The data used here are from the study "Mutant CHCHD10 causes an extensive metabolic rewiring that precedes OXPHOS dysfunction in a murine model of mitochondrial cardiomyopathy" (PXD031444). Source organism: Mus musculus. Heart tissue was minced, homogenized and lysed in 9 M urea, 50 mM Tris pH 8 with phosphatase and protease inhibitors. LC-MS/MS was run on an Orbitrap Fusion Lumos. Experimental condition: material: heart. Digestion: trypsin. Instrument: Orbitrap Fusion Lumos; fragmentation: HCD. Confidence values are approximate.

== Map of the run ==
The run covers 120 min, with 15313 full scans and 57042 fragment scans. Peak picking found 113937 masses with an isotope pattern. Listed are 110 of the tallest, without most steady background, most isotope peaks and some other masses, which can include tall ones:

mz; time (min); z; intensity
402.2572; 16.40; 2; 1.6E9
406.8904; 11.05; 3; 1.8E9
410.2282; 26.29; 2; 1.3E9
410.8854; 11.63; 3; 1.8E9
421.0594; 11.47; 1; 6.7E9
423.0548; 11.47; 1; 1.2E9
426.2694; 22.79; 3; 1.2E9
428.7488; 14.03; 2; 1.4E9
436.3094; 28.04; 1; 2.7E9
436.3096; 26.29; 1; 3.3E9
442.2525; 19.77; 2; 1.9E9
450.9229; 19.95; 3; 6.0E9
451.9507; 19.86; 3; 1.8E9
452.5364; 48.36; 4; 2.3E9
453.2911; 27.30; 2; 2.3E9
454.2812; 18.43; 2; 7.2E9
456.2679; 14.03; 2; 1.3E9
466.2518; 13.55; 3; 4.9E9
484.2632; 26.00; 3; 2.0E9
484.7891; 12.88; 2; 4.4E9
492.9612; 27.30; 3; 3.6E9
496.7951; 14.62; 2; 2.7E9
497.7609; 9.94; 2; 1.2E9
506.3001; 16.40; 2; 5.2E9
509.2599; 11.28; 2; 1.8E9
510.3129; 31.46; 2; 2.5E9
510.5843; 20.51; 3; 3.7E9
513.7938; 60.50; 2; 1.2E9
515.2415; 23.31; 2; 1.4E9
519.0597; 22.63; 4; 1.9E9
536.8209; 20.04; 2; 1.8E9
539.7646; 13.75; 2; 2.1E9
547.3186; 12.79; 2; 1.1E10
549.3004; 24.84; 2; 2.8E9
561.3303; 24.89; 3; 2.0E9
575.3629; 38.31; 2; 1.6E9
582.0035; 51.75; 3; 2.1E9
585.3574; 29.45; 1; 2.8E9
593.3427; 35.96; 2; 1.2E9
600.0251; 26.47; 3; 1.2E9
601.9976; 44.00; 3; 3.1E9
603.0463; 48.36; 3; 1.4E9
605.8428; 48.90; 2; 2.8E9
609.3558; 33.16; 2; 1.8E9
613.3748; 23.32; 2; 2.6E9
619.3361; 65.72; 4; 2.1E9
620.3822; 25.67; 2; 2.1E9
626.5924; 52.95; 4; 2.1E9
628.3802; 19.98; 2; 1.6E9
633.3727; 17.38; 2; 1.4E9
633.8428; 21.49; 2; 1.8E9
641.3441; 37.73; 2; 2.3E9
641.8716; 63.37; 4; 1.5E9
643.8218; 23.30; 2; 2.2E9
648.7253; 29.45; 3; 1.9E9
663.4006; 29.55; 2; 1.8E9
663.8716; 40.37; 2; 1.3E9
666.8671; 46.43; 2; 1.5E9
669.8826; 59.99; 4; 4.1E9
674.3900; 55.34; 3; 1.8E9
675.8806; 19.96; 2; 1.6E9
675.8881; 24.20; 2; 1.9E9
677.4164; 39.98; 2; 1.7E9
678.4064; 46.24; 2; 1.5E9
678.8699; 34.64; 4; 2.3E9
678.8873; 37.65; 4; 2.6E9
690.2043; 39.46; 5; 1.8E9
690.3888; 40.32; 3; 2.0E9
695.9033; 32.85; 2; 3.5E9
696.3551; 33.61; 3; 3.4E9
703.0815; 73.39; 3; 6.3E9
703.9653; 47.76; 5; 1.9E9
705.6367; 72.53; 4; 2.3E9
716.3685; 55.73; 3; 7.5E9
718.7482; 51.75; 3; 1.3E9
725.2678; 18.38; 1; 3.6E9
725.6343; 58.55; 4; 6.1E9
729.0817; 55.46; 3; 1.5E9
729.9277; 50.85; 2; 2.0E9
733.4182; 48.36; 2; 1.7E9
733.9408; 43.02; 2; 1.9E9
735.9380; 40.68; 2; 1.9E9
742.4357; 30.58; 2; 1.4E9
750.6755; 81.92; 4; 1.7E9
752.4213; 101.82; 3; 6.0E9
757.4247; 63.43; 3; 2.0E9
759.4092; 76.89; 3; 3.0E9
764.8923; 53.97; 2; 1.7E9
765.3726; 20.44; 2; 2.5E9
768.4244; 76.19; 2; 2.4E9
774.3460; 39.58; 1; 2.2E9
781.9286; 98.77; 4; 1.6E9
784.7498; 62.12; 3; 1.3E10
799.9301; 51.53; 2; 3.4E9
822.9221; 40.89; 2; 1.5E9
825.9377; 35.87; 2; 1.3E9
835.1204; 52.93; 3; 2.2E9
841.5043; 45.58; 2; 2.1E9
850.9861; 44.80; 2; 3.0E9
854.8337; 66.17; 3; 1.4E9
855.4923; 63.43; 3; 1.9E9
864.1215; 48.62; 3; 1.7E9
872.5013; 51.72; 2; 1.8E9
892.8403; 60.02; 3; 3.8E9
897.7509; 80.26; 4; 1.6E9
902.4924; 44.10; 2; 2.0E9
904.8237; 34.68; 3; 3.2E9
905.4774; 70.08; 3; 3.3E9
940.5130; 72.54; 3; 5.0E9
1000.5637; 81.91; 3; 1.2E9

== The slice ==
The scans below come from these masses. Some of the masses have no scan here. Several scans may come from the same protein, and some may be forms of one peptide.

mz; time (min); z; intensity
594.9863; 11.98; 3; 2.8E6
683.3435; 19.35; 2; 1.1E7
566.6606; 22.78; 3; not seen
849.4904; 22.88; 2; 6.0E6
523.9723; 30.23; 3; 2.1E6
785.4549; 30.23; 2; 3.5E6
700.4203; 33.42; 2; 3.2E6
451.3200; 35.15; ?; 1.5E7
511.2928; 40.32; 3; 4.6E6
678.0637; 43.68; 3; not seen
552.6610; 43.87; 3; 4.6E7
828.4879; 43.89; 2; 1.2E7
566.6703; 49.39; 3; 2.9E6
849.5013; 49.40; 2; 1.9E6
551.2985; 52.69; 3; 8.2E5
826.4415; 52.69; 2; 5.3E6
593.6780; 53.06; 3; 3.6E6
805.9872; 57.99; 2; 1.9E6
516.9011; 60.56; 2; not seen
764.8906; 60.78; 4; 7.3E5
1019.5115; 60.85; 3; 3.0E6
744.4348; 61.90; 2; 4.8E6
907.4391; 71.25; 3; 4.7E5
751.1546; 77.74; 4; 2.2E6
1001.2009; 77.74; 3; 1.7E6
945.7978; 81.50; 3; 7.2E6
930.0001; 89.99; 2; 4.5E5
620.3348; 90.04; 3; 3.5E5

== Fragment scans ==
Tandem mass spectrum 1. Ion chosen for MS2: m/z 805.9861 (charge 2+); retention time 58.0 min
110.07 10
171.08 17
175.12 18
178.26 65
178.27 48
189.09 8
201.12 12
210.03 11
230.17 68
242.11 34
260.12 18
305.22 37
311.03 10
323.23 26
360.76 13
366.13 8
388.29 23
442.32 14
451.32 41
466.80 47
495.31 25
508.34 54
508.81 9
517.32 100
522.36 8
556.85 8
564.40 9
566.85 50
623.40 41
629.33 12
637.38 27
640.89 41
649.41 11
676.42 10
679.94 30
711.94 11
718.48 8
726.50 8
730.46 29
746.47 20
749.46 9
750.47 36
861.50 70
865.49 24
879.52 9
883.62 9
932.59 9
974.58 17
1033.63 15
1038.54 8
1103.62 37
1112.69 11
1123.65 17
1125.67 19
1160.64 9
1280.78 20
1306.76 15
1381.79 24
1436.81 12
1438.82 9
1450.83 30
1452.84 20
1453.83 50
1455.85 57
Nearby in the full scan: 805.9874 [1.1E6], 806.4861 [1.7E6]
Possible peptides:
1) [Acetyl]-ASLK[TMTpro]DLEGK[TMTpro]	firm, 99%
Annotated peaks: 305.22 is cleaved tag; 451.32 is y(1); 508.34 is y(2); 637.38 is y(3); 640.89 is y(6)-NH3^2; 649.41 is y(6)^2; 718.48 is a(4); 746.47 is b(4); 749.46 is y(8)^2; 750.47 is y(4); 861.50 is b(5); 865.49 is y(5); 974.58 is b(6); 1103.62 is b(7); 1160.64 is b(8); 1280.78 is y(6)-NH3

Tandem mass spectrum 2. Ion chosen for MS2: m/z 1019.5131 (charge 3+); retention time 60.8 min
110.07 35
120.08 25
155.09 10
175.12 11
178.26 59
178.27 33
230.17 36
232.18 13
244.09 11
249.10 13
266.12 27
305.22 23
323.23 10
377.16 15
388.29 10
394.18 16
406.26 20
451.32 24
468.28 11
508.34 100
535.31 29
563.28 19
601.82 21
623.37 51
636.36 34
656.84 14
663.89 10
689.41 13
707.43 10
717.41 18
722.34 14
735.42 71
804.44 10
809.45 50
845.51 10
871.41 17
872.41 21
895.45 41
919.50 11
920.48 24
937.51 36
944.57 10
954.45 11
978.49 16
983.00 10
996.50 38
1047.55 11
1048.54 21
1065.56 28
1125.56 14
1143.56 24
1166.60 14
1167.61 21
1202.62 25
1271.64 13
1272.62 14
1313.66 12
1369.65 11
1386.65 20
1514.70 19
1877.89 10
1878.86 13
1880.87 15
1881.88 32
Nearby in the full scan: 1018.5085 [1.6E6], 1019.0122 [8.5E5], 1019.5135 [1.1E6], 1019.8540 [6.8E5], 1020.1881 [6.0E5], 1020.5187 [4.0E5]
Possible peptides:
1) [TMTpro]-TETVC[Carbamidomethyl]TFQDGALVQHQQWDGK[TMTpro]	good, 90%
Annotated peaks: 110.07 is immonium H; 120.08 is immonium F; 244.09 is QD internal; 266.12 is QH internal; 305.22 is cleaved tag; 394.18 is QHQ internal; 406.26 is b(1); 451.32 is y(1); 508.34 is y(2); 535.31 is b(2); 601.82 is y(7)^2; 623.37 is y(3); 636.36 is b(3); 656.84 is y(8)-H2O^2; 717.41 is b(4)-H2O; 735.42 is b(4); 809.45 is y(4); 895.45 is b(5); 919.50 is y(5)-H2O; 920.48 is y(5)-NH3; 937.51 is y(5); 978.49 is b(6)-H2O; 996.50 is b(6); 1047.55 is y(6)-H2O; 1048.54 is y(6)-NH3; 1065.56 is y(6); 1125.56 is b(7)-H2O; 1143.56 is b(7); 1202.62 is y(7); 1313.66 is y(8)-NH3; 1386.65 is b(9); 1514.70 is b(11)

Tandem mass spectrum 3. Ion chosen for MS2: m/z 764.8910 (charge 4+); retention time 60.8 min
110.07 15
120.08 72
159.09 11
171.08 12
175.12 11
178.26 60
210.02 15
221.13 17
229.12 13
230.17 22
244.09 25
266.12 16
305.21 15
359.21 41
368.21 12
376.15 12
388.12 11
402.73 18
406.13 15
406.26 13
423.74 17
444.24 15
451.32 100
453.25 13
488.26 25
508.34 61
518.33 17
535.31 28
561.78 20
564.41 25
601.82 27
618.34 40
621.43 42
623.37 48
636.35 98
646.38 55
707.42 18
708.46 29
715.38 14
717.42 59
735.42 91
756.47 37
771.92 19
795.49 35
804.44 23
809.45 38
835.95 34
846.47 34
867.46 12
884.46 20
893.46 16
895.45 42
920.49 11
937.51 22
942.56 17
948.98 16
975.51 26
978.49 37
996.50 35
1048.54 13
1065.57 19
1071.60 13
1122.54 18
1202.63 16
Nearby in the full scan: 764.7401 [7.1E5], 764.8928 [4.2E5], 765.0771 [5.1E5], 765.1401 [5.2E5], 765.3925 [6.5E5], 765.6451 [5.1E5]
The same neutral mass as scan 2, in a different charge state and at about the same time. Recurring here: that scan's y(1), y(2), y(3), y(4), y(5), y(6), y(7) and y(7)^2.
Possible peptides:
1) [TMTpro]-TETVC[Carbamidomethyl]TFQDGALVQHQQWDGK[TMTpro]	firm, 99%
Annotated peaks: 110.07 is immonium H; 120.08 is immonium F; 159.09 is immonium W; 244.09 is QD internal; 266.12 is QH internal; 305.21 is cleaved tag; 406.26 is b(1); 451.32 is y(1); 508.34 is y(2); 535.31 is b(2); 601.82 is y(7)^2; 618.34 is b(3)-H2O; 623.37 is y(3); 636.35 is b(3); 707.42 is a(4); 715.38 is y(9)^2; 735.42 is b(4); 771.92 is y(10)^2; 809.45 is y(4); 835.95 is y(12)^2; 867.46 is a(5); 884.46 is y(13)-H2O^2; 893.46 is y(13)^2; 895.45 is b(5); 920.49 is y(5)-NH3; 937.51 is y(5); 948.98 is y(14)-NH3^2; 978.49 is b(6)-H2O; 996.50 is b(6); 1048.54 is y(6)-NH3; 1065.57 is y(6); 1202.63 is y(7)

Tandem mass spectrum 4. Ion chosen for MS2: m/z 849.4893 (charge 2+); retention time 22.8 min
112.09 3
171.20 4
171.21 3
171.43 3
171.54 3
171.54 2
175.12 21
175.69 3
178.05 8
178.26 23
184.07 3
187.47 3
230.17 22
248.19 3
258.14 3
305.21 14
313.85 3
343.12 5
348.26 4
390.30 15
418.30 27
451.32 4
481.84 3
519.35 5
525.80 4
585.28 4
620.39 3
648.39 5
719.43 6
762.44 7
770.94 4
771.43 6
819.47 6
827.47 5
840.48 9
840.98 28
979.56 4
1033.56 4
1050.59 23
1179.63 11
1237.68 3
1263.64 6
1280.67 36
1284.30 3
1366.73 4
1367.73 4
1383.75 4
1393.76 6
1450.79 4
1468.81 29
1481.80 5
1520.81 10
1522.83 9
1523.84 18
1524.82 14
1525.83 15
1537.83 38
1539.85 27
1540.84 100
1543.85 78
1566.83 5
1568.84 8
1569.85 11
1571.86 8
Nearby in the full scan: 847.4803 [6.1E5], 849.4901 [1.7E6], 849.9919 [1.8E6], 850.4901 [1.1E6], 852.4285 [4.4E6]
Possible peptides:
1) [TMTpro]-ITEAEK[TMTpro]NER	good, 95%
Annotated peaks: 112.09 is immonium R-NH3; 175.12 is y(1); 305.21 is cleaved tag; 390.30 is a(1); 418.30 is b(1); 519.35 is b(2); 525.80 is y(6)^2; 620.39 is a(3); 648.39 is b(3); 719.43 is b(4); 762.44 is b(8)^2; 840.48 is prec-H2O^2; 840.98 is prec-NH3^2; 979.56 is y(5); 1033.56 is y(6)-NH3; 1050.59 is y(6); 1179.63 is y(7); 1263.64 is y(8)-NH3; 1280.67 is y(8); 1523.84 is b(8)

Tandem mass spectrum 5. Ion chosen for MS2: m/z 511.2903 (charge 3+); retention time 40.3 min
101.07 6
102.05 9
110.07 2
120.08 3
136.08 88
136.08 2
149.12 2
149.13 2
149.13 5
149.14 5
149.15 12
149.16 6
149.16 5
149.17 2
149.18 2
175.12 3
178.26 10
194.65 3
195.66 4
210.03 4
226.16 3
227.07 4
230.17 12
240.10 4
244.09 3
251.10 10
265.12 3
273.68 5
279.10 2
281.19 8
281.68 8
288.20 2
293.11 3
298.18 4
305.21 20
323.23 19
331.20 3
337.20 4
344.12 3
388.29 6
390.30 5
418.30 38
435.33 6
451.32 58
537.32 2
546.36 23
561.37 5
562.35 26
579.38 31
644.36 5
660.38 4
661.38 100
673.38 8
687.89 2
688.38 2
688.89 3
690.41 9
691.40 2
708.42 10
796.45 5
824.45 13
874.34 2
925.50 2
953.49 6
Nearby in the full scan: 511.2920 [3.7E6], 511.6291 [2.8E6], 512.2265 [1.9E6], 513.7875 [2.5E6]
Possible peptides:
1) [TMTpro]-LQDYEQK[TMTpro]	good, 90%
Annotated peaks: 101.07 is immonium Q; 102.05 is immonium E; 136.08 is immonium Y; 226.16 is y(1)^2; 244.09 is QD internal; 251.10 is DY-CO internal; 265.12 is YE-CO internal; 279.10 is DY internal; 281.68 is y(2)-NH3^2; 293.11 is YE internal; 305.21 is cleaved tag; 390.30 is a(1); 418.30 is b(1); 451.32 is y(1); 546.36 is b(2); 561.37 is y(2)-H2O; 562.35 is y(2)-NH3; 579.38 is y(2); 644.36 is b(3)-NH3; 661.38 is b(3); 690.41 is y(3)-H2O; 691.40 is y(3)-NH3; 708.42 is y(3); 796.45 is a(4); 824.45 is b(4); 925.50 is a(5); 953.49 is b(5)

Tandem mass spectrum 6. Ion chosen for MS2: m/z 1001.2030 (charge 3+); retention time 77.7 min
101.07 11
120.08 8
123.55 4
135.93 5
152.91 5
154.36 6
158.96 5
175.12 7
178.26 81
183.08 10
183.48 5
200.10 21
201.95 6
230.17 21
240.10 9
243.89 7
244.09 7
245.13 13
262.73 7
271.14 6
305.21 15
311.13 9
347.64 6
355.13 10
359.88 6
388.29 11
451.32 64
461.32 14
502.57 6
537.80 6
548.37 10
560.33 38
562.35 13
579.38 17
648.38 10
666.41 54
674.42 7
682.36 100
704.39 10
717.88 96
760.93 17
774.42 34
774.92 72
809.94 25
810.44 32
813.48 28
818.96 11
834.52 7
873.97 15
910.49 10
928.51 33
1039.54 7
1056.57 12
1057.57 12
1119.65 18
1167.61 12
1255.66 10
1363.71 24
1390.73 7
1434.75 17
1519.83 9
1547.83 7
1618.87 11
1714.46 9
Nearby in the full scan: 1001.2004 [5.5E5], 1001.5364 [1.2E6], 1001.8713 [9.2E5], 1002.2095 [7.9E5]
Possible peptides:
1) [TMTpro]-RPAVYIDEDALAQAQQDFSQK[TMTpro]	firm, 99%
Annotated peaks: 101.07 is immonium Q; 120.08 is immonium F; 200.10 is AQ internal; 244.09 is QD internal; 271.14 is AQA internal; 305.21 is cleaved tag; 451.32 is y(1); 461.32 is b(1); 560.33 is b(7)^2; 562.35 is y(2)-NH3; 579.38 is y(2); 666.41 is y(3); 682.36 is b(9)^2; 717.88 is b(10)^2; 774.42 is b(11)^2; 809.94 is b(12)^2; 810.44 is b(12)^2 13C; 813.48 is y(4); 873.97 is b(13)^2; 910.49 is y(5)-H2O; 928.51 is y(5); 1039.54 is y(6)-NH3; 1056.57 is y(6); 1057.57 is y(6) 13C; 1119.65 is b(7); 1167.61 is y(7)-NH3; 1255.66 is y(8); 1363.71 is b(9); 1434.75 is b(10); 1547.83 is b(11); 1618.87 is b(12)

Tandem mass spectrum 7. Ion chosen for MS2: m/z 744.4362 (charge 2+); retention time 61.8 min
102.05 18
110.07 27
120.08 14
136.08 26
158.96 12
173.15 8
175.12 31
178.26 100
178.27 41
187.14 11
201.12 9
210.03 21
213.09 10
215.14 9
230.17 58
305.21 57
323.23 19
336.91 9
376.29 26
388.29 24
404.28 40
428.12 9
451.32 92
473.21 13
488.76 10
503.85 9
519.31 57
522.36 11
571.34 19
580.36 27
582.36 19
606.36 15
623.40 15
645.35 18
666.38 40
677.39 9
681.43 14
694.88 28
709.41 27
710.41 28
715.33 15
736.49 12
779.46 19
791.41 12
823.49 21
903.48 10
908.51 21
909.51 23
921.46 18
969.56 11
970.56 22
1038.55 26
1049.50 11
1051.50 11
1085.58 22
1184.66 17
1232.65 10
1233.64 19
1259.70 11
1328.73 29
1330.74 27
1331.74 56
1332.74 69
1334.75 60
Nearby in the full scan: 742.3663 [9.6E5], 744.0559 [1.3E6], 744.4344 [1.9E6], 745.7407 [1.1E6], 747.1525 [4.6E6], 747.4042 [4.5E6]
Possible peptides:
1) [TMTpro]-VDFIEEK[TMTpro]	firm, 99%
Annotated peaks: 102.05 is immonium E; 120.08 is immonium F; 305.21 is cleaved tag; 376.29 is a(1); 404.28 is b(1); 451.32 is y(1); 519.31 is b(2); 580.36 is y(2); 666.38 is b(3); 709.41 is y(3); 779.46 is b(4); 908.51 is b(5); 909.51 is b(5) 13C; 969.56 is y(5)

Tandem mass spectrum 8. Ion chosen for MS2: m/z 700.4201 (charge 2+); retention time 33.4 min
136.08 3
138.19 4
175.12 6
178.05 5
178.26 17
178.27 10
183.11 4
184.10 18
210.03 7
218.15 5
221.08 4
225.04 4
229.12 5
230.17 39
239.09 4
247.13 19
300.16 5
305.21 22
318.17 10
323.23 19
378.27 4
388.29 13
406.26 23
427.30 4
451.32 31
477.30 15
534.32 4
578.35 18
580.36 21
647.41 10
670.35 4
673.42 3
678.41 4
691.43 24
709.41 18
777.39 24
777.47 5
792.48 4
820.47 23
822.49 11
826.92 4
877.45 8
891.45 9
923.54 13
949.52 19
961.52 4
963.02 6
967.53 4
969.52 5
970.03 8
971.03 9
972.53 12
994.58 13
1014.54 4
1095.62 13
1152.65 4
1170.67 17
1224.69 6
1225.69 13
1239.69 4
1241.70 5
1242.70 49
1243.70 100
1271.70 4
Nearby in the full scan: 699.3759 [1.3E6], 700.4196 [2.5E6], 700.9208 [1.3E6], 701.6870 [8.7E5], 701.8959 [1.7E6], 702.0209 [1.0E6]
Possible peptides:
1) [TMTpro]-TATLEEK[TMTpro]	firm, 99%
Annotated peaks: 305.21 is cleaved tag; 378.27 is a(1); 406.26 is b(1); 451.32 is y(1); 477.30 is b(2); 578.35 is b(3); 580.36 is y(2); 673.42 is b(4)-H2O; 691.43 is b(4); 709.41 is y(3); 792.48 is a(5); 820.47 is b(5); 822.49 is y(4); 923.54 is y(5); 949.52 is b(6); 994.58 is y(6)

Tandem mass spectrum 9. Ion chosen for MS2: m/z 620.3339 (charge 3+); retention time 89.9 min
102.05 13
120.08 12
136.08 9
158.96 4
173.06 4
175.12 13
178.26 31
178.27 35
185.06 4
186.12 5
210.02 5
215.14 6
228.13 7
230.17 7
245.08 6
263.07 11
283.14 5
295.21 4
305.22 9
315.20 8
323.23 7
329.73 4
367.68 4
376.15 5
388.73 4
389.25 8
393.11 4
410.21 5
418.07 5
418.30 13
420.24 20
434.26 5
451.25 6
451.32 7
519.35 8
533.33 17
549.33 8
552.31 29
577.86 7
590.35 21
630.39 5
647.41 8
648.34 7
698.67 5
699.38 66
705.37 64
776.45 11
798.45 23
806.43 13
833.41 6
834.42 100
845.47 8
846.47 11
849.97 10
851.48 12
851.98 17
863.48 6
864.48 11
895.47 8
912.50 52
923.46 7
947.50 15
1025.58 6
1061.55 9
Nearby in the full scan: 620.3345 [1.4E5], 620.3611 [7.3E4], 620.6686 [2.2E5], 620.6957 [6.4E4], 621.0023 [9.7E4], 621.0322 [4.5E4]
Possible peptides:
1) [TMTpro]-DIGDEINVFYTIR	firm, 99%
Annotated peaks: 102.05 is immonium E; 120.08 is immonium F; 136.08 is immonium Y; 173.06 is GD internal; 175.12 is y(1); 186.12 is y(3)-H2O^2; 215.14 is TI internal; 228.13 is IN internal; 245.08 is DE internal; 305.22 is cleaved tag; 389.25 is y(3); 410.21 is VFY internal; 420.24 is b(1); 533.33 is b(2); 552.31 is y(4); 590.35 is b(3); 699.38 is y(5); 705.37 is b(4); 798.45 is y(6); 806.43 is a(5); 834.42 is b(5); 895.47 is y(7)-NH3; 912.50 is y(7); 947.50 is b(6); 1025.58 is y(8); 1061.55 is b(7)

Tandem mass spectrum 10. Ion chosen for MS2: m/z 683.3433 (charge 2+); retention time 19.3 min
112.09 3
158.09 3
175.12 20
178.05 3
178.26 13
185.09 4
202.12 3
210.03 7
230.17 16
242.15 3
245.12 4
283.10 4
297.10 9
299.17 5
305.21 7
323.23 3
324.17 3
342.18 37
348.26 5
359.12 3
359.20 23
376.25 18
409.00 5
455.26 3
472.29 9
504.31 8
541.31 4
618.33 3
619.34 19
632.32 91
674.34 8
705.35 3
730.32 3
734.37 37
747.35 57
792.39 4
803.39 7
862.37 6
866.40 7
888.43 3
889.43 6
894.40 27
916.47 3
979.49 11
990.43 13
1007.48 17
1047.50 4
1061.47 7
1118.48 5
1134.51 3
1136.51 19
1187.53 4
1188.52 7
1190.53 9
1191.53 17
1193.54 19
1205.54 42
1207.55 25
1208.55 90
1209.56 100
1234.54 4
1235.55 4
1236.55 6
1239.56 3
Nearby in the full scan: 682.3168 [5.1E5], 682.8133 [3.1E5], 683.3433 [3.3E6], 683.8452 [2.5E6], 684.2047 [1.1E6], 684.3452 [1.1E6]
Possible peptides:
1) [TMTpro]-AQDDC[Carbamidomethyl]LPSR	firm, 99%
Annotated peaks: 112.09 is immonium R-NH3; 158.09 is y(1)-NH3; 175.12 is y(1); 185.09 is PS internal; 245.12 is y(2)-NH3; 305.21 is cleaved tag; 342.18 is y(3)-NH3; 348.26 is a(1); 359.12 is QDD internal; 359.20 is y(3); 376.25 is b(1); 455.26 is y(4)-NH3; 472.29 is y(4); 504.31 is b(2); 619.34 is b(3); 632.32 is y(5); 674.34 is prec-H2O^2; 730.32 is y(6)-NH3; 734.37 is b(4); 747.35 is y(6); 862.37 is y(7); 866.40 is a(5); 894.40 is b(5); 979.49 is a(6); 990.43 is y(8); 1007.48 is b(6)

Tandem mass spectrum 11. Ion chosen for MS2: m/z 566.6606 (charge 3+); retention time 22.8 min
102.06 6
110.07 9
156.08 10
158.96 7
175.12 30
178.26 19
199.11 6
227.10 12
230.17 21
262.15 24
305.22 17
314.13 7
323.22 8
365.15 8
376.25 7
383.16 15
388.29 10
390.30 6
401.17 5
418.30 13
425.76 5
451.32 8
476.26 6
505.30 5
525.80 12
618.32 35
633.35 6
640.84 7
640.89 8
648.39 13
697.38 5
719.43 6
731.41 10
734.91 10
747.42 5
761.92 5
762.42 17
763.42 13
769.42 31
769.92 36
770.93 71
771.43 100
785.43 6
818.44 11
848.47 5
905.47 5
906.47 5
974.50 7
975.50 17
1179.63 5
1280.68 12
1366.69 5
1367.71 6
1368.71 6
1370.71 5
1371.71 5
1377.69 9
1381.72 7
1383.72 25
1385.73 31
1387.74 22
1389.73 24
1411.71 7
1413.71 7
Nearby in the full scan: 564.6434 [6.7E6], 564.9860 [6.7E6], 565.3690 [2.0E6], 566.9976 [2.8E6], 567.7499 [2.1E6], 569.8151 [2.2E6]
Same neutral mass as scan 4, in a different charge state and at about the same time. Recurring here: scan 4's b(1), b(3), b(4), y(1), y(6)^2, y(7) and y(8).
Possible peptides:
1) [TMTpro]-ITEAEK[TMTpro]NER	firm, 99%
Annotated peaks: 102.06 is immonium E; 175.12 is y(1); 305.22 is cleaved tag; 390.30 is a(1); 401.17 is y(3)-NH3; 418.30 is b(1); 425.76 is y(4)^2; 525.80 is y(6)^2; 640.84 is y(8)^2; 640.89 is b(6)^2; 648.39 is b(3); 719.43 is b(4); 848.47 is b(5); 1179.63 is y(7); 1280.68 is y(8)

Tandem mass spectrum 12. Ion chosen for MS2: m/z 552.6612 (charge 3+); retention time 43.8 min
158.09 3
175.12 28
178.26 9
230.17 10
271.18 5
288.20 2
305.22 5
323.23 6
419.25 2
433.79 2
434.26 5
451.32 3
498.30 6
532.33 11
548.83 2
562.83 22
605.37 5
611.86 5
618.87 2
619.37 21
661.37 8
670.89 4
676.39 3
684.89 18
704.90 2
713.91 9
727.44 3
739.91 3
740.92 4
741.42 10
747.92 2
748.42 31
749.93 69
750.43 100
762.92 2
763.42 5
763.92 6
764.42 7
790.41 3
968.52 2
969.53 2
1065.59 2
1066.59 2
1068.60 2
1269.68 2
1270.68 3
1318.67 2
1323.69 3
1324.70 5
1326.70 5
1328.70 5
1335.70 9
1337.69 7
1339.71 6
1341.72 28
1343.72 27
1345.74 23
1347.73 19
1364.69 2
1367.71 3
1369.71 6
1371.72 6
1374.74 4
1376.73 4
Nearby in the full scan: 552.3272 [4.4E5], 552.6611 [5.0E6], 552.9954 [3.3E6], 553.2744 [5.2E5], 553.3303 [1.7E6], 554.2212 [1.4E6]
Possible peptides:
1) [TMTpro]-EK[TMTpro]EELMLR	firm, 99%
Annotated peaks: 158.09 is y(1)-NH3; 175.12 is y(1); 271.18 is y(2)-NH3; 288.20 is y(2); 305.22 is cleaved tag; 419.25 is y(3); 433.79 is b(2)^2; 434.26 is b(1); 498.30 is b(3)^2; 532.33 is y(4); 562.83 is b(4)^2; 611.86 is y(7)^2; 619.37 is b(5)^2; 661.37 is y(5); 684.89 is b(6)^2; 790.41 is y(6)

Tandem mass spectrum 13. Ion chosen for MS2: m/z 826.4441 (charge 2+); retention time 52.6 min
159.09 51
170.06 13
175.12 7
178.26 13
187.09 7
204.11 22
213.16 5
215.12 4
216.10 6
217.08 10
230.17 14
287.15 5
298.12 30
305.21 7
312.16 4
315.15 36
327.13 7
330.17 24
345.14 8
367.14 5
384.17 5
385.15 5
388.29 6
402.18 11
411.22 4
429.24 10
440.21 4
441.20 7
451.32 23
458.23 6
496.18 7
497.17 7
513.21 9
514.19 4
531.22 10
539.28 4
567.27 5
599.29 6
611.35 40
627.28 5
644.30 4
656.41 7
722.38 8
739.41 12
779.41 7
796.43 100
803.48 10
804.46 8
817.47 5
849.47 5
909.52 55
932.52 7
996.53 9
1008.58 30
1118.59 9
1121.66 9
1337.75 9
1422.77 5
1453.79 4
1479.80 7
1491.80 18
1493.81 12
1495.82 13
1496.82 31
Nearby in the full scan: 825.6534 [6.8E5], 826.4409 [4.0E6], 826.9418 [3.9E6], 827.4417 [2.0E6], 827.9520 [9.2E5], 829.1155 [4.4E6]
Possible peptides:
1) WQSEIVIGQC[Carbamidomethyl]K[TMTpro]	firm, 99%
Annotated peaks: 159.09 is immonium W; 213.16 is IV internal; 216.10 is QS internal; 217.08 is SE internal; 287.15 is a(2); 298.12 is b(2)-NH3; 305.21 is cleaved tag; 312.16 is SEI-H2O internal; 315.15 is b(2); 327.13 is QSE-H2O internal; 330.17 is SEI internal; 345.14 is QSE internal; 384.17 is b(3)-H2O; 385.15 is b(3)-NH3; 402.18 is b(3); 429.24 is SEIV internal; 451.32 is y(1); 458.23 is QSEI internal; 513.21 is b(4)-H2O; 514.19 is b(4)-NH3; 531.22 is b(4); 611.35 is y(2); 627.28 is b(5)-NH3; 644.30 is b(5); 722.38 is y(3)-NH3; 739.41 is y(3); 779.41 is y(4)-NH3; 796.43 is y(4); 909.52 is y(5); 1008.58 is y(6); 1121.66 is y(7); 1337.75 is y(9)

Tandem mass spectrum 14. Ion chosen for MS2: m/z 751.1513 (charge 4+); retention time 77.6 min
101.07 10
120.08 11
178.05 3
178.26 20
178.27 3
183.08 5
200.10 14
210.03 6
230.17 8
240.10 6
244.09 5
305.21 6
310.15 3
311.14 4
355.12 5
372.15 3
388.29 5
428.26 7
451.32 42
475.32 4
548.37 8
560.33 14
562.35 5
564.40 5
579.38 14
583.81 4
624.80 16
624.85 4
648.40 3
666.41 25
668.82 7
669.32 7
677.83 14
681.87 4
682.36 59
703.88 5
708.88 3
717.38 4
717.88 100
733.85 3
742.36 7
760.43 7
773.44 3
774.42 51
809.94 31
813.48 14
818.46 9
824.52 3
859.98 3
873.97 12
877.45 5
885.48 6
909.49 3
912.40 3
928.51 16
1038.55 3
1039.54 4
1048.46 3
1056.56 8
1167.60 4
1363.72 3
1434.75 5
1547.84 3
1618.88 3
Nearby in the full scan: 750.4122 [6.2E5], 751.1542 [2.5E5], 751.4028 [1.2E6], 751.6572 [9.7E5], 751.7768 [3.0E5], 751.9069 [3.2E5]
Same neutral mass as scan 6, at another charge and at about the same time. Shared peaks include that scan's b(12)^2, b(13)^2, y(1), y(2), y(3), y(4), y(5) and y(6).
Possible peptides:
1) [TMTpro]-RPAVYIDEDALAQAQQDFSQK[TMTpro]	firm, 99%
Annotated peaks: 101.07 is immonium Q; 120.08 is immonium F; 200.10 is AQ internal; 244.09 is QD internal; 305.21 is cleaved tag; 372.15 is QQD internal; 451.32 is y(1); 560.33 is b(7)^2; 562.35 is y(2)-NH3; 579.38 is y(2); 583.81 is y(7)-H2O^2; 624.85 is b(8)^2; 648.40 is y(3)-H2O; 666.41 is y(3); 682.36 is b(9)^2; 708.88 is b(10)-H2O^2; 717.88 is b(10)^2; 774.42 is b(11)^2; 809.94 is b(12)^2; 813.48 is y(4); 873.97 is b(13)^2; 877.45 is y(13)^2; 909.49 is b(14)^2; 928.51 is y(5); 1038.55 is y(6)-H2O; 1039.54 is y(6)-NH3; 1056.56 is y(6); 1167.60 is y(7)-NH3; 1363.72 is b(9); 1434.75 is b(10); 1547.84 is b(11); 1618.88 is b(12)

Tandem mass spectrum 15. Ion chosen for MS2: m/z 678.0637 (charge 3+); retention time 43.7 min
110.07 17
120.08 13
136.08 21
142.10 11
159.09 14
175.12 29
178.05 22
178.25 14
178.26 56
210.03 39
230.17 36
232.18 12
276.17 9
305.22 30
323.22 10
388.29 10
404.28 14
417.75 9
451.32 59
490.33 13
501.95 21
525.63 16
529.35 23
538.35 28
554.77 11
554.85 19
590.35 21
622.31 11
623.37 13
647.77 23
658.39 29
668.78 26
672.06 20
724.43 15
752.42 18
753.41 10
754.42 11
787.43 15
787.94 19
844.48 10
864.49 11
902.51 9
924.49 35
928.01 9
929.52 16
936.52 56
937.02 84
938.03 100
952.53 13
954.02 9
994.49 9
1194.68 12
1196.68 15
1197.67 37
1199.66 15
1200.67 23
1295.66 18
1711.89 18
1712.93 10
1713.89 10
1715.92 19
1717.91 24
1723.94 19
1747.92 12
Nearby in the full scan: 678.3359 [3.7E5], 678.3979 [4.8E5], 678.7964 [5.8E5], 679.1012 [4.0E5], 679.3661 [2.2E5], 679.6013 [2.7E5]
Possible peptides:
1) [TMTpro]-K[TMTpro]LEEHEEALLGR	firm, 99%
Annotated peaks: 110.07 is immonium H; 175.12 is y(1); 305.22 is cleaved tag; 490.33 is b(3)^2; 529.35 is y(5); 554.85 is b(4)^2; 623.37 is b(5)^2; 658.39 is y(6); 672.06 is prec-H2O^3; 752.42 is b(7)^2; 787.43 is y(7); 787.94 is b(8)^2; 844.48 is b(9)^2; 924.49 is y(8); 929.52 is b(11)^2; 1295.66 is y(11)

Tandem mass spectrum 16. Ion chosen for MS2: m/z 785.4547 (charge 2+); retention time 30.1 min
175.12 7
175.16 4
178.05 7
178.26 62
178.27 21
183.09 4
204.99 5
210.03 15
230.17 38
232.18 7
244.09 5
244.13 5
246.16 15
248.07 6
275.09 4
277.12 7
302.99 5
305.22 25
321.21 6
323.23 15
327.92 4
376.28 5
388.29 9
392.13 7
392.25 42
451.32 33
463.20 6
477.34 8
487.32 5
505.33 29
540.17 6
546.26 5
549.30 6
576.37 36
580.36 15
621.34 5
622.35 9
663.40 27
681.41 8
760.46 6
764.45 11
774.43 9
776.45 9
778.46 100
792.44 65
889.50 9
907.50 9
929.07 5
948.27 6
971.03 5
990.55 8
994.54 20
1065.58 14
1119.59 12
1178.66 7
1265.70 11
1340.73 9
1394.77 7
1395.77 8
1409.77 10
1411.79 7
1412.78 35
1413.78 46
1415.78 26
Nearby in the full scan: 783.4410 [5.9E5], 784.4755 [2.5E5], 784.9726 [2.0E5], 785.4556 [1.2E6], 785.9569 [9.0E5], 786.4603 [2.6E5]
Possible peptides:
1) [TMTpro]-SIASEPTEK[TMTpro]	firm, 99%
Annotated peaks: 305.22 is cleaved tag; 392.25 is b(1); 451.32 is y(1); 477.34 is a(2); 487.32 is b(2)-H2O; 505.33 is b(2); 576.37 is b(3); 580.36 is y(2); 663.40 is b(4); 681.41 is y(3); 760.46 is y(4)-H2O; 764.45 is a(5); 774.43 is b(5)-H2O; 776.45 is prec-H2O^2; 778.46 is y(4); 792.44 is b(5); 889.50 is b(6); 907.50 is y(5); 990.55 is b(7); 994.54 is y(6); 1065.58 is y(7); 1119.59 is b(8); 1178.66 is y(8)

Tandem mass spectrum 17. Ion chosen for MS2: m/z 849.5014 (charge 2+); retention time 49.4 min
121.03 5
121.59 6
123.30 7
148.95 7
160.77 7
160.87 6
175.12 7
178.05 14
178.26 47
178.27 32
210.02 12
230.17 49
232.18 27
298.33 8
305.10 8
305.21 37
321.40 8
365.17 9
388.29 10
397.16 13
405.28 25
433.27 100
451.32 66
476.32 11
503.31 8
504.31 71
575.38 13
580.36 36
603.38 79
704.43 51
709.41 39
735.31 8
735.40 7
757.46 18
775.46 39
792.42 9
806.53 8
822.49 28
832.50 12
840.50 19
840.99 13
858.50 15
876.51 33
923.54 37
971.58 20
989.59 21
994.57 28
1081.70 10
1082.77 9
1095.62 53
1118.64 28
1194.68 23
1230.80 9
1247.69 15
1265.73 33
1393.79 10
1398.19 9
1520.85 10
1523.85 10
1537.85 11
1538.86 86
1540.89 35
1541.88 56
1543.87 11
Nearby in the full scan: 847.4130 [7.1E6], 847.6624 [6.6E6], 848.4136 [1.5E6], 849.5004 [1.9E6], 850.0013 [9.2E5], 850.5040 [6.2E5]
Against scan 8, this peptide measures about 298.16 Da heavier. The peaks in common include scan 8's y(1), y(2), y(3), y(4), y(5) and y(6). Moved by the same mass: that scan's b(1) to 704.43 (b(4) here), b(2) to 775.46 (b(5) here), b(3) to 876.51 (b(6) here), b(4) to 989.59 (b(7) here), b(5) to 1118.64 (b(8) here).
Possible peptides:
1) [TMTpro]-QAVTATLEEK[TMTpro]	firm, 99%
Annotated peaks: 305.21 is cleaved tag; 405.28 is a(1); 433.27 is b(1); 451.32 is y(1); 476.32 is a(2); 504.31 is b(2); 575.38 is a(3); 580.36 is y(2); 603.38 is b(3); 704.43 is b(4); 709.41 is y(3); 757.46 is b(5)-H2O; 775.46 is b(5); 822.49 is y(4); 840.50 is prec-H2O^2; 840.99 is prec-NH3^2; 858.50 is b(6)-H2O; 876.51 is b(6); 923.54 is y(5); 971.58 is b(7)-H2O; 989.59 is b(7); 994.57 is y(6); 1095.62 is y(7); 1118.64 is b(8); 1194.68 is y(8); 1247.69 is b(9); 1265.73 is y(9)

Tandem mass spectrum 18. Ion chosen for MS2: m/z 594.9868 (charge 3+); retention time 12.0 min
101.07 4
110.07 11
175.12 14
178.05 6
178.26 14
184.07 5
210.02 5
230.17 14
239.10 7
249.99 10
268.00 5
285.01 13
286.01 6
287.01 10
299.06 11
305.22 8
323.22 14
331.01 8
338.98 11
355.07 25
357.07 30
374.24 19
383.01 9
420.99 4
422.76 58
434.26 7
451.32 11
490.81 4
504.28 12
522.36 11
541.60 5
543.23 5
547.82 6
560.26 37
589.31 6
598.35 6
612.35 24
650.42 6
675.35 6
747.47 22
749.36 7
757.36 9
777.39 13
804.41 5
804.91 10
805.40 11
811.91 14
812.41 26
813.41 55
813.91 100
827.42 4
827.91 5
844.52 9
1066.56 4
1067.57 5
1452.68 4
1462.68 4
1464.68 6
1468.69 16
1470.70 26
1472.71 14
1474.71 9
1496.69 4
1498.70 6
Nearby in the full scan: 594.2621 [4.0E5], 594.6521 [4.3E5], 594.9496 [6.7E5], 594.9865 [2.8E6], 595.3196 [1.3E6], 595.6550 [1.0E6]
Possible peptides:
1) [TMTpro]-ENK[TMTpro]NEPC[Carbamidomethyl]GAR	good, 90%
Annotated peaks: 175.12 is y(1); 305.22 is cleaved tag; 434.26 is b(1); 490.81 is b(3)^2; 543.23 is y(5)-NH3; 547.82 is b(4)^2; 560.26 is y(5); 589.31 is prec-NH3^3; 612.35 is b(5)^2; 675.35 is y(9)^2

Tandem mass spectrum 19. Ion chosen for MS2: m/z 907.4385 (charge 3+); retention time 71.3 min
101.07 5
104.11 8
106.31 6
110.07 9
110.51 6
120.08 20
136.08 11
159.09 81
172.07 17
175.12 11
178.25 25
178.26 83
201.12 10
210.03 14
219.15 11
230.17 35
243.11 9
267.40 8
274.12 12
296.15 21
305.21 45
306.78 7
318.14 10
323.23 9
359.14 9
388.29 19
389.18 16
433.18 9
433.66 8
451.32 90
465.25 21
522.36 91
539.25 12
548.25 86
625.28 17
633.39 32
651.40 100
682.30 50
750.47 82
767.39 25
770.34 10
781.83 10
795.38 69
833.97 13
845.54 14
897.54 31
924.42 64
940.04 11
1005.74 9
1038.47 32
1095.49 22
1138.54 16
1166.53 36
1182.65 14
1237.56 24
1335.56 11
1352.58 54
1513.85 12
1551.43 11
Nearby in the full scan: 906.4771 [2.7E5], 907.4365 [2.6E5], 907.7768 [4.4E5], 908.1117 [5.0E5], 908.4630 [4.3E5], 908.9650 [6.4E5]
Possible peptides:
1) [TMTpro]-C[Carbamidomethyl]C[Carbamidomethyl]GLENGAADWGNNFVEAK[TMTpro]	firm, 99%
Annotated peaks: 120.08 is immonium F; 159.09 is immonium W; 172.07 is NG internal; 243.11 is NGA internal; 305.21 is cleaved tag; 359.14 is DWG internal; 433.18 is GNNF internal; 451.32 is y(1); 465.25 is b(1); 522.36 is y(2); 625.28 is b(2); 633.39 is y(3)-H2O; 651.40 is y(3); 682.30 is b(3); 750.47 is y(4); 767.39 is a(4); 795.38 is b(4); 897.54 is y(5); 924.42 is b(5); 1038.47 is b(6); 1095.49 is b(7); 1138.54 is a(8); 1166.53 is b(8); 1182.65 is y(8); 1237.56 is b(9); 1335.56 is b(10)-NH3; 1352.58 is b(10)

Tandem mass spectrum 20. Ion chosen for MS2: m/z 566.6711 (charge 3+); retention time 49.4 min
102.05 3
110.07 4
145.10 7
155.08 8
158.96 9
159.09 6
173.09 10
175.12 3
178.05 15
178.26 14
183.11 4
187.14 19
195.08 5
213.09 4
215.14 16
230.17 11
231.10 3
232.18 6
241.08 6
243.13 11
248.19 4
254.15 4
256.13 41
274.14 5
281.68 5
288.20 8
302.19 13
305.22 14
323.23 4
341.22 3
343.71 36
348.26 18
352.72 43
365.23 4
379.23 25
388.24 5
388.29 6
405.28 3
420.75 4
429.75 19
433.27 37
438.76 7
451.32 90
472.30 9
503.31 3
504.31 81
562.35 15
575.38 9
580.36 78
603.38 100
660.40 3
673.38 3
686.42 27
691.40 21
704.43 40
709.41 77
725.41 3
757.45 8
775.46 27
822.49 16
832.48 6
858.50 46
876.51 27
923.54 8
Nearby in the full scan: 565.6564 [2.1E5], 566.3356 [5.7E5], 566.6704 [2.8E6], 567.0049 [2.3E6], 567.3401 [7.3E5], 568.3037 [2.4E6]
The same neutral mass as scan 17, in a different charge state and at about the same time. The peaks in common include that scan's b(4), b(5), b(6), y(1), y(2), y(3), y(4) and y(5).
Possible peptides:
1) [TMTpro]-QAVTATLEEK[TMTpro]	firm, 99%
Annotated peaks: 102.05 is immonium E; 145.10 is TA-CO internal; 155.08 is TA-H2O internal; 173.09 is TA internal; 187.14 is TL-CO internal; 215.14 is TL internal; 243.13 is LE internal; 256.13 is TAT-H2O internal; 274.14 is TAT internal; 281.68 is y(2)-H2O^2; 305.22 is cleaved tag; 405.28 is a(1); 433.27 is b(1); 451.32 is y(1); 504.31 is b(2); 562.35 is y(2)-H2O; 575.38 is a(3); 580.36 is y(2); 603.38 is b(3); 686.42 is b(4)-H2O; 691.40 is y(3)-H2O; 704.43 is b(4); 709.41 is y(3); 757.45 is b(5)-H2O; 775.46 is b(5); 822.49 is y(4); 858.50 is b(6)-H2O; 876.51 is b(6); 923.54 is y(5)

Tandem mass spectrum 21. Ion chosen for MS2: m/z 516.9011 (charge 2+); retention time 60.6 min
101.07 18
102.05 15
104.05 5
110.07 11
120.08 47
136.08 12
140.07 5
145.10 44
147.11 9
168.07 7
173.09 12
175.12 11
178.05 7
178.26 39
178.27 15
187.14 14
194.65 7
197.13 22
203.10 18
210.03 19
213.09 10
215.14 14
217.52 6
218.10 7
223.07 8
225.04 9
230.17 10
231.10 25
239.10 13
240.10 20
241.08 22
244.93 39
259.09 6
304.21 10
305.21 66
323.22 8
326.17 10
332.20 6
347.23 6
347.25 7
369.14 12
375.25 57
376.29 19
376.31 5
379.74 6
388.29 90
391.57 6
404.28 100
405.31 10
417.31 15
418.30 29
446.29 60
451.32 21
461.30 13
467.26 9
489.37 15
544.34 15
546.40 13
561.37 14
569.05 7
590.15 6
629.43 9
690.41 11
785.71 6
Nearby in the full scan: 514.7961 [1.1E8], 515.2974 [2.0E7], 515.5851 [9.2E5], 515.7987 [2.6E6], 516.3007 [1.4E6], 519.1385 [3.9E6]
Possible peptides: no reliable match

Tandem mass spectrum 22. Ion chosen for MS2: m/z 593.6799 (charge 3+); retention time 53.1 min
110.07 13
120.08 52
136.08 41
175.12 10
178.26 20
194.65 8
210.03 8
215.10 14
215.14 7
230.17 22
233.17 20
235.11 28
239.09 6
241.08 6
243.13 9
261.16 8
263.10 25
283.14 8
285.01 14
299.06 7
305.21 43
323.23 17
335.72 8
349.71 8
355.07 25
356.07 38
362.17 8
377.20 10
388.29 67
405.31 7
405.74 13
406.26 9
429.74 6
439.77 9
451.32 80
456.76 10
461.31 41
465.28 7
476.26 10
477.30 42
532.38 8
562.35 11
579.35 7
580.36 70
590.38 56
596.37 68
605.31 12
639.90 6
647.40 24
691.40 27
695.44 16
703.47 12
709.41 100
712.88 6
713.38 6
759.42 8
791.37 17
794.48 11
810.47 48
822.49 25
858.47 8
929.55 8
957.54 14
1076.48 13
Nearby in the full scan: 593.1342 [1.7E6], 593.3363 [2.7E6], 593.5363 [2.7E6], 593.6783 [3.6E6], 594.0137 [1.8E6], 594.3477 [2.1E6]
Against scan 7, the neutral mass is about 291.16 Da heavier. Shared peaks include scan 7's y(1), y(2) and y(3). Shifted by that mass: that scan's b(1) to 695.44 (b(3) here), b(2) to 810.47 (b(4) here), b(3) to 957.54 (b(5) here).
Possible peptides:
1) YK[TMTpro]VDFIEEK[TMTpro]	firm, 99%
Annotated peaks: 120.08 is immonium F; 136.08 is immonium Y; 215.10 is VD internal; 215.14 is IE-CO internal; 233.17 is FI-CO internal; 235.11 is DF-CO internal; 243.13 is IE internal; 261.16 is FI internal; 263.10 is DF internal; 305.21 is cleaved tag; 362.17 is VDF internal; 405.74 is b(4)^2; 451.32 is y(1); 532.38 is K[TMTpro]V internal; 562.35 is y(2)-H2O; 579.35 is b(2)-NH3; 580.36 is y(2); 596.37 is b(2); 647.40 is K[TMTpro]VD internal; 691.40 is y(3)-H2O; 695.44 is b(3); 709.41 is y(3); 794.48 is K[TMTpro]VDF internal; 810.47 is b(4); 822.49 is y(4); 929.55 is a(5); 957.54 is b(5)

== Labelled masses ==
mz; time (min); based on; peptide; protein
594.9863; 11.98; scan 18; [TMTpro]-ENK[TMTpro]NEPC[Carbamidomethyl]GAR; Itga1
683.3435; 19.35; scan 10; [TMTpro]-AQDDC[Carbamidomethyl]LPSR; Hrg
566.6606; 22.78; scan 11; [TMTpro]-ITEAEK[TMTpro]NER; Ezr
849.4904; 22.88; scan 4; [TMTpro]-ITEAEK[TMTpro]NER; Ezr
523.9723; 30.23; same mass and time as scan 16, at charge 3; [TMTpro]-SIASEPTEK[TMTpro]; Itga1
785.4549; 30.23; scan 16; [TMTpro]-SIASEPTEK[TMTpro]; Itga1
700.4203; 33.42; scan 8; [TMTpro]-TATLEEK[TMTpro]; Rpl13a
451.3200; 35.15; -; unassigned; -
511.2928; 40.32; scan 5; [TMTpro]-LQDYEQK[TMTpro]; Ezr
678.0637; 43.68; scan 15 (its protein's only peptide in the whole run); [TMTpro]-K[TMTpro]LEEHEEALLGR; Golgb1 (rests on one peptide)
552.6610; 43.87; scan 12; [TMTpro]-EK[TMTpro]EELMLR; Ezr
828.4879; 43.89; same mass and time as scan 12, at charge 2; [TMTpro]-EK[TMTpro]EELMLR; Ezr
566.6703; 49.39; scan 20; [TMTpro]-QAVTATLEEK[TMTpro]; Rpl13a
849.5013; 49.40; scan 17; [TMTpro]-QAVTATLEEK[TMTpro]; Rpl13a
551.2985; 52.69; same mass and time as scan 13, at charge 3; WQSEIVIGQC[Carbamidomethyl]K[TMTpro]; Hrg
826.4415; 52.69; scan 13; WQSEIVIGQC[Carbamidomethyl]K[TMTpro]; Hrg
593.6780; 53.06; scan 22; YK[TMTpro]VDFIEEK[TMTpro]; Mrpl39
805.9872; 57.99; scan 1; [Acetyl]-ASLK[TMTpro]DLEGK[TMTpro]; Fabp5
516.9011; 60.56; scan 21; unassigned; -
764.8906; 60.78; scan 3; [TMTpro]-TETVC[Carbamidomethyl]TFQDGALVQHQQWDGK[TMTpro]; Fabp5
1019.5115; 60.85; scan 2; [TMTpro]-TETVC[Carbamidomethyl]TFQDGALVQHQQWDGK[TMTpro]; Fabp5
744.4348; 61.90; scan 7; [TMTpro]-VDFIEEK[TMTpro]; Mrpl39
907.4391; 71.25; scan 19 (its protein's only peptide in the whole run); [TMTpro]-C[Carbamidomethyl]C[Carbamidomethyl]GLENGAADWGNNFVEAK[TMTpro]; Tspan8 (rests on one peptide)
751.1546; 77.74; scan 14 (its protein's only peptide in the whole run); [TMTpro]-RPAVYIDEDALAQAQQDFSQK[TMTpro]; Epm2a (rests on one peptide)
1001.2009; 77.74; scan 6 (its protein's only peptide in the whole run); [TMTpro]-RPAVYIDEDALAQAQQDFSQK[TMTpro]; Epm2a (rests on one peptide)
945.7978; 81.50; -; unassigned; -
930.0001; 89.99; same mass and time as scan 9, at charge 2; [TMTpro]-DIGDEINVFYTIR; Itga1
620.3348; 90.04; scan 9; [TMTpro]-DIGDEINVFYTIR; Itga1

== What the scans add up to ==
- Scans 1, 2 and 3: 2 peptides of Fatty acid-binding protein 5 (Fabp5, Q05816). These scans cover residues 2-10 and 83-103 of its 135 residues.
- Scans 4, 5, 11 and 12: 3 peptides of Ezrin (Ezr, P26040). These scans cover residues 343-357 and 518-526 of its 586 residues.
- Scans 7 and 22: 2 peptides of Large ribosomal subunit protein mL39 (Mrpl39, Q9JKF7). These scans cover residues 232-240 of its 336 residues.
- Scans 8, 17 and 20: 2 peptides of Large ribosomal subunit protein uL13 (Rpl13a, P19253). These scans cover residues 150-159 of its 203 residues.
- Scans 9, 16 and 18: 3 peptides of Integrin alpha-1 (Itga1, Q3V3R4). These scans cover residues 329-337, 560-569 and 977-989 of its 1179 residues.
- Scans 10 and 13: 2 peptides of Histidine-rich glycoprotein (Hrg, Q9ESB3). These scans cover residues 85-104 of its 525 residues.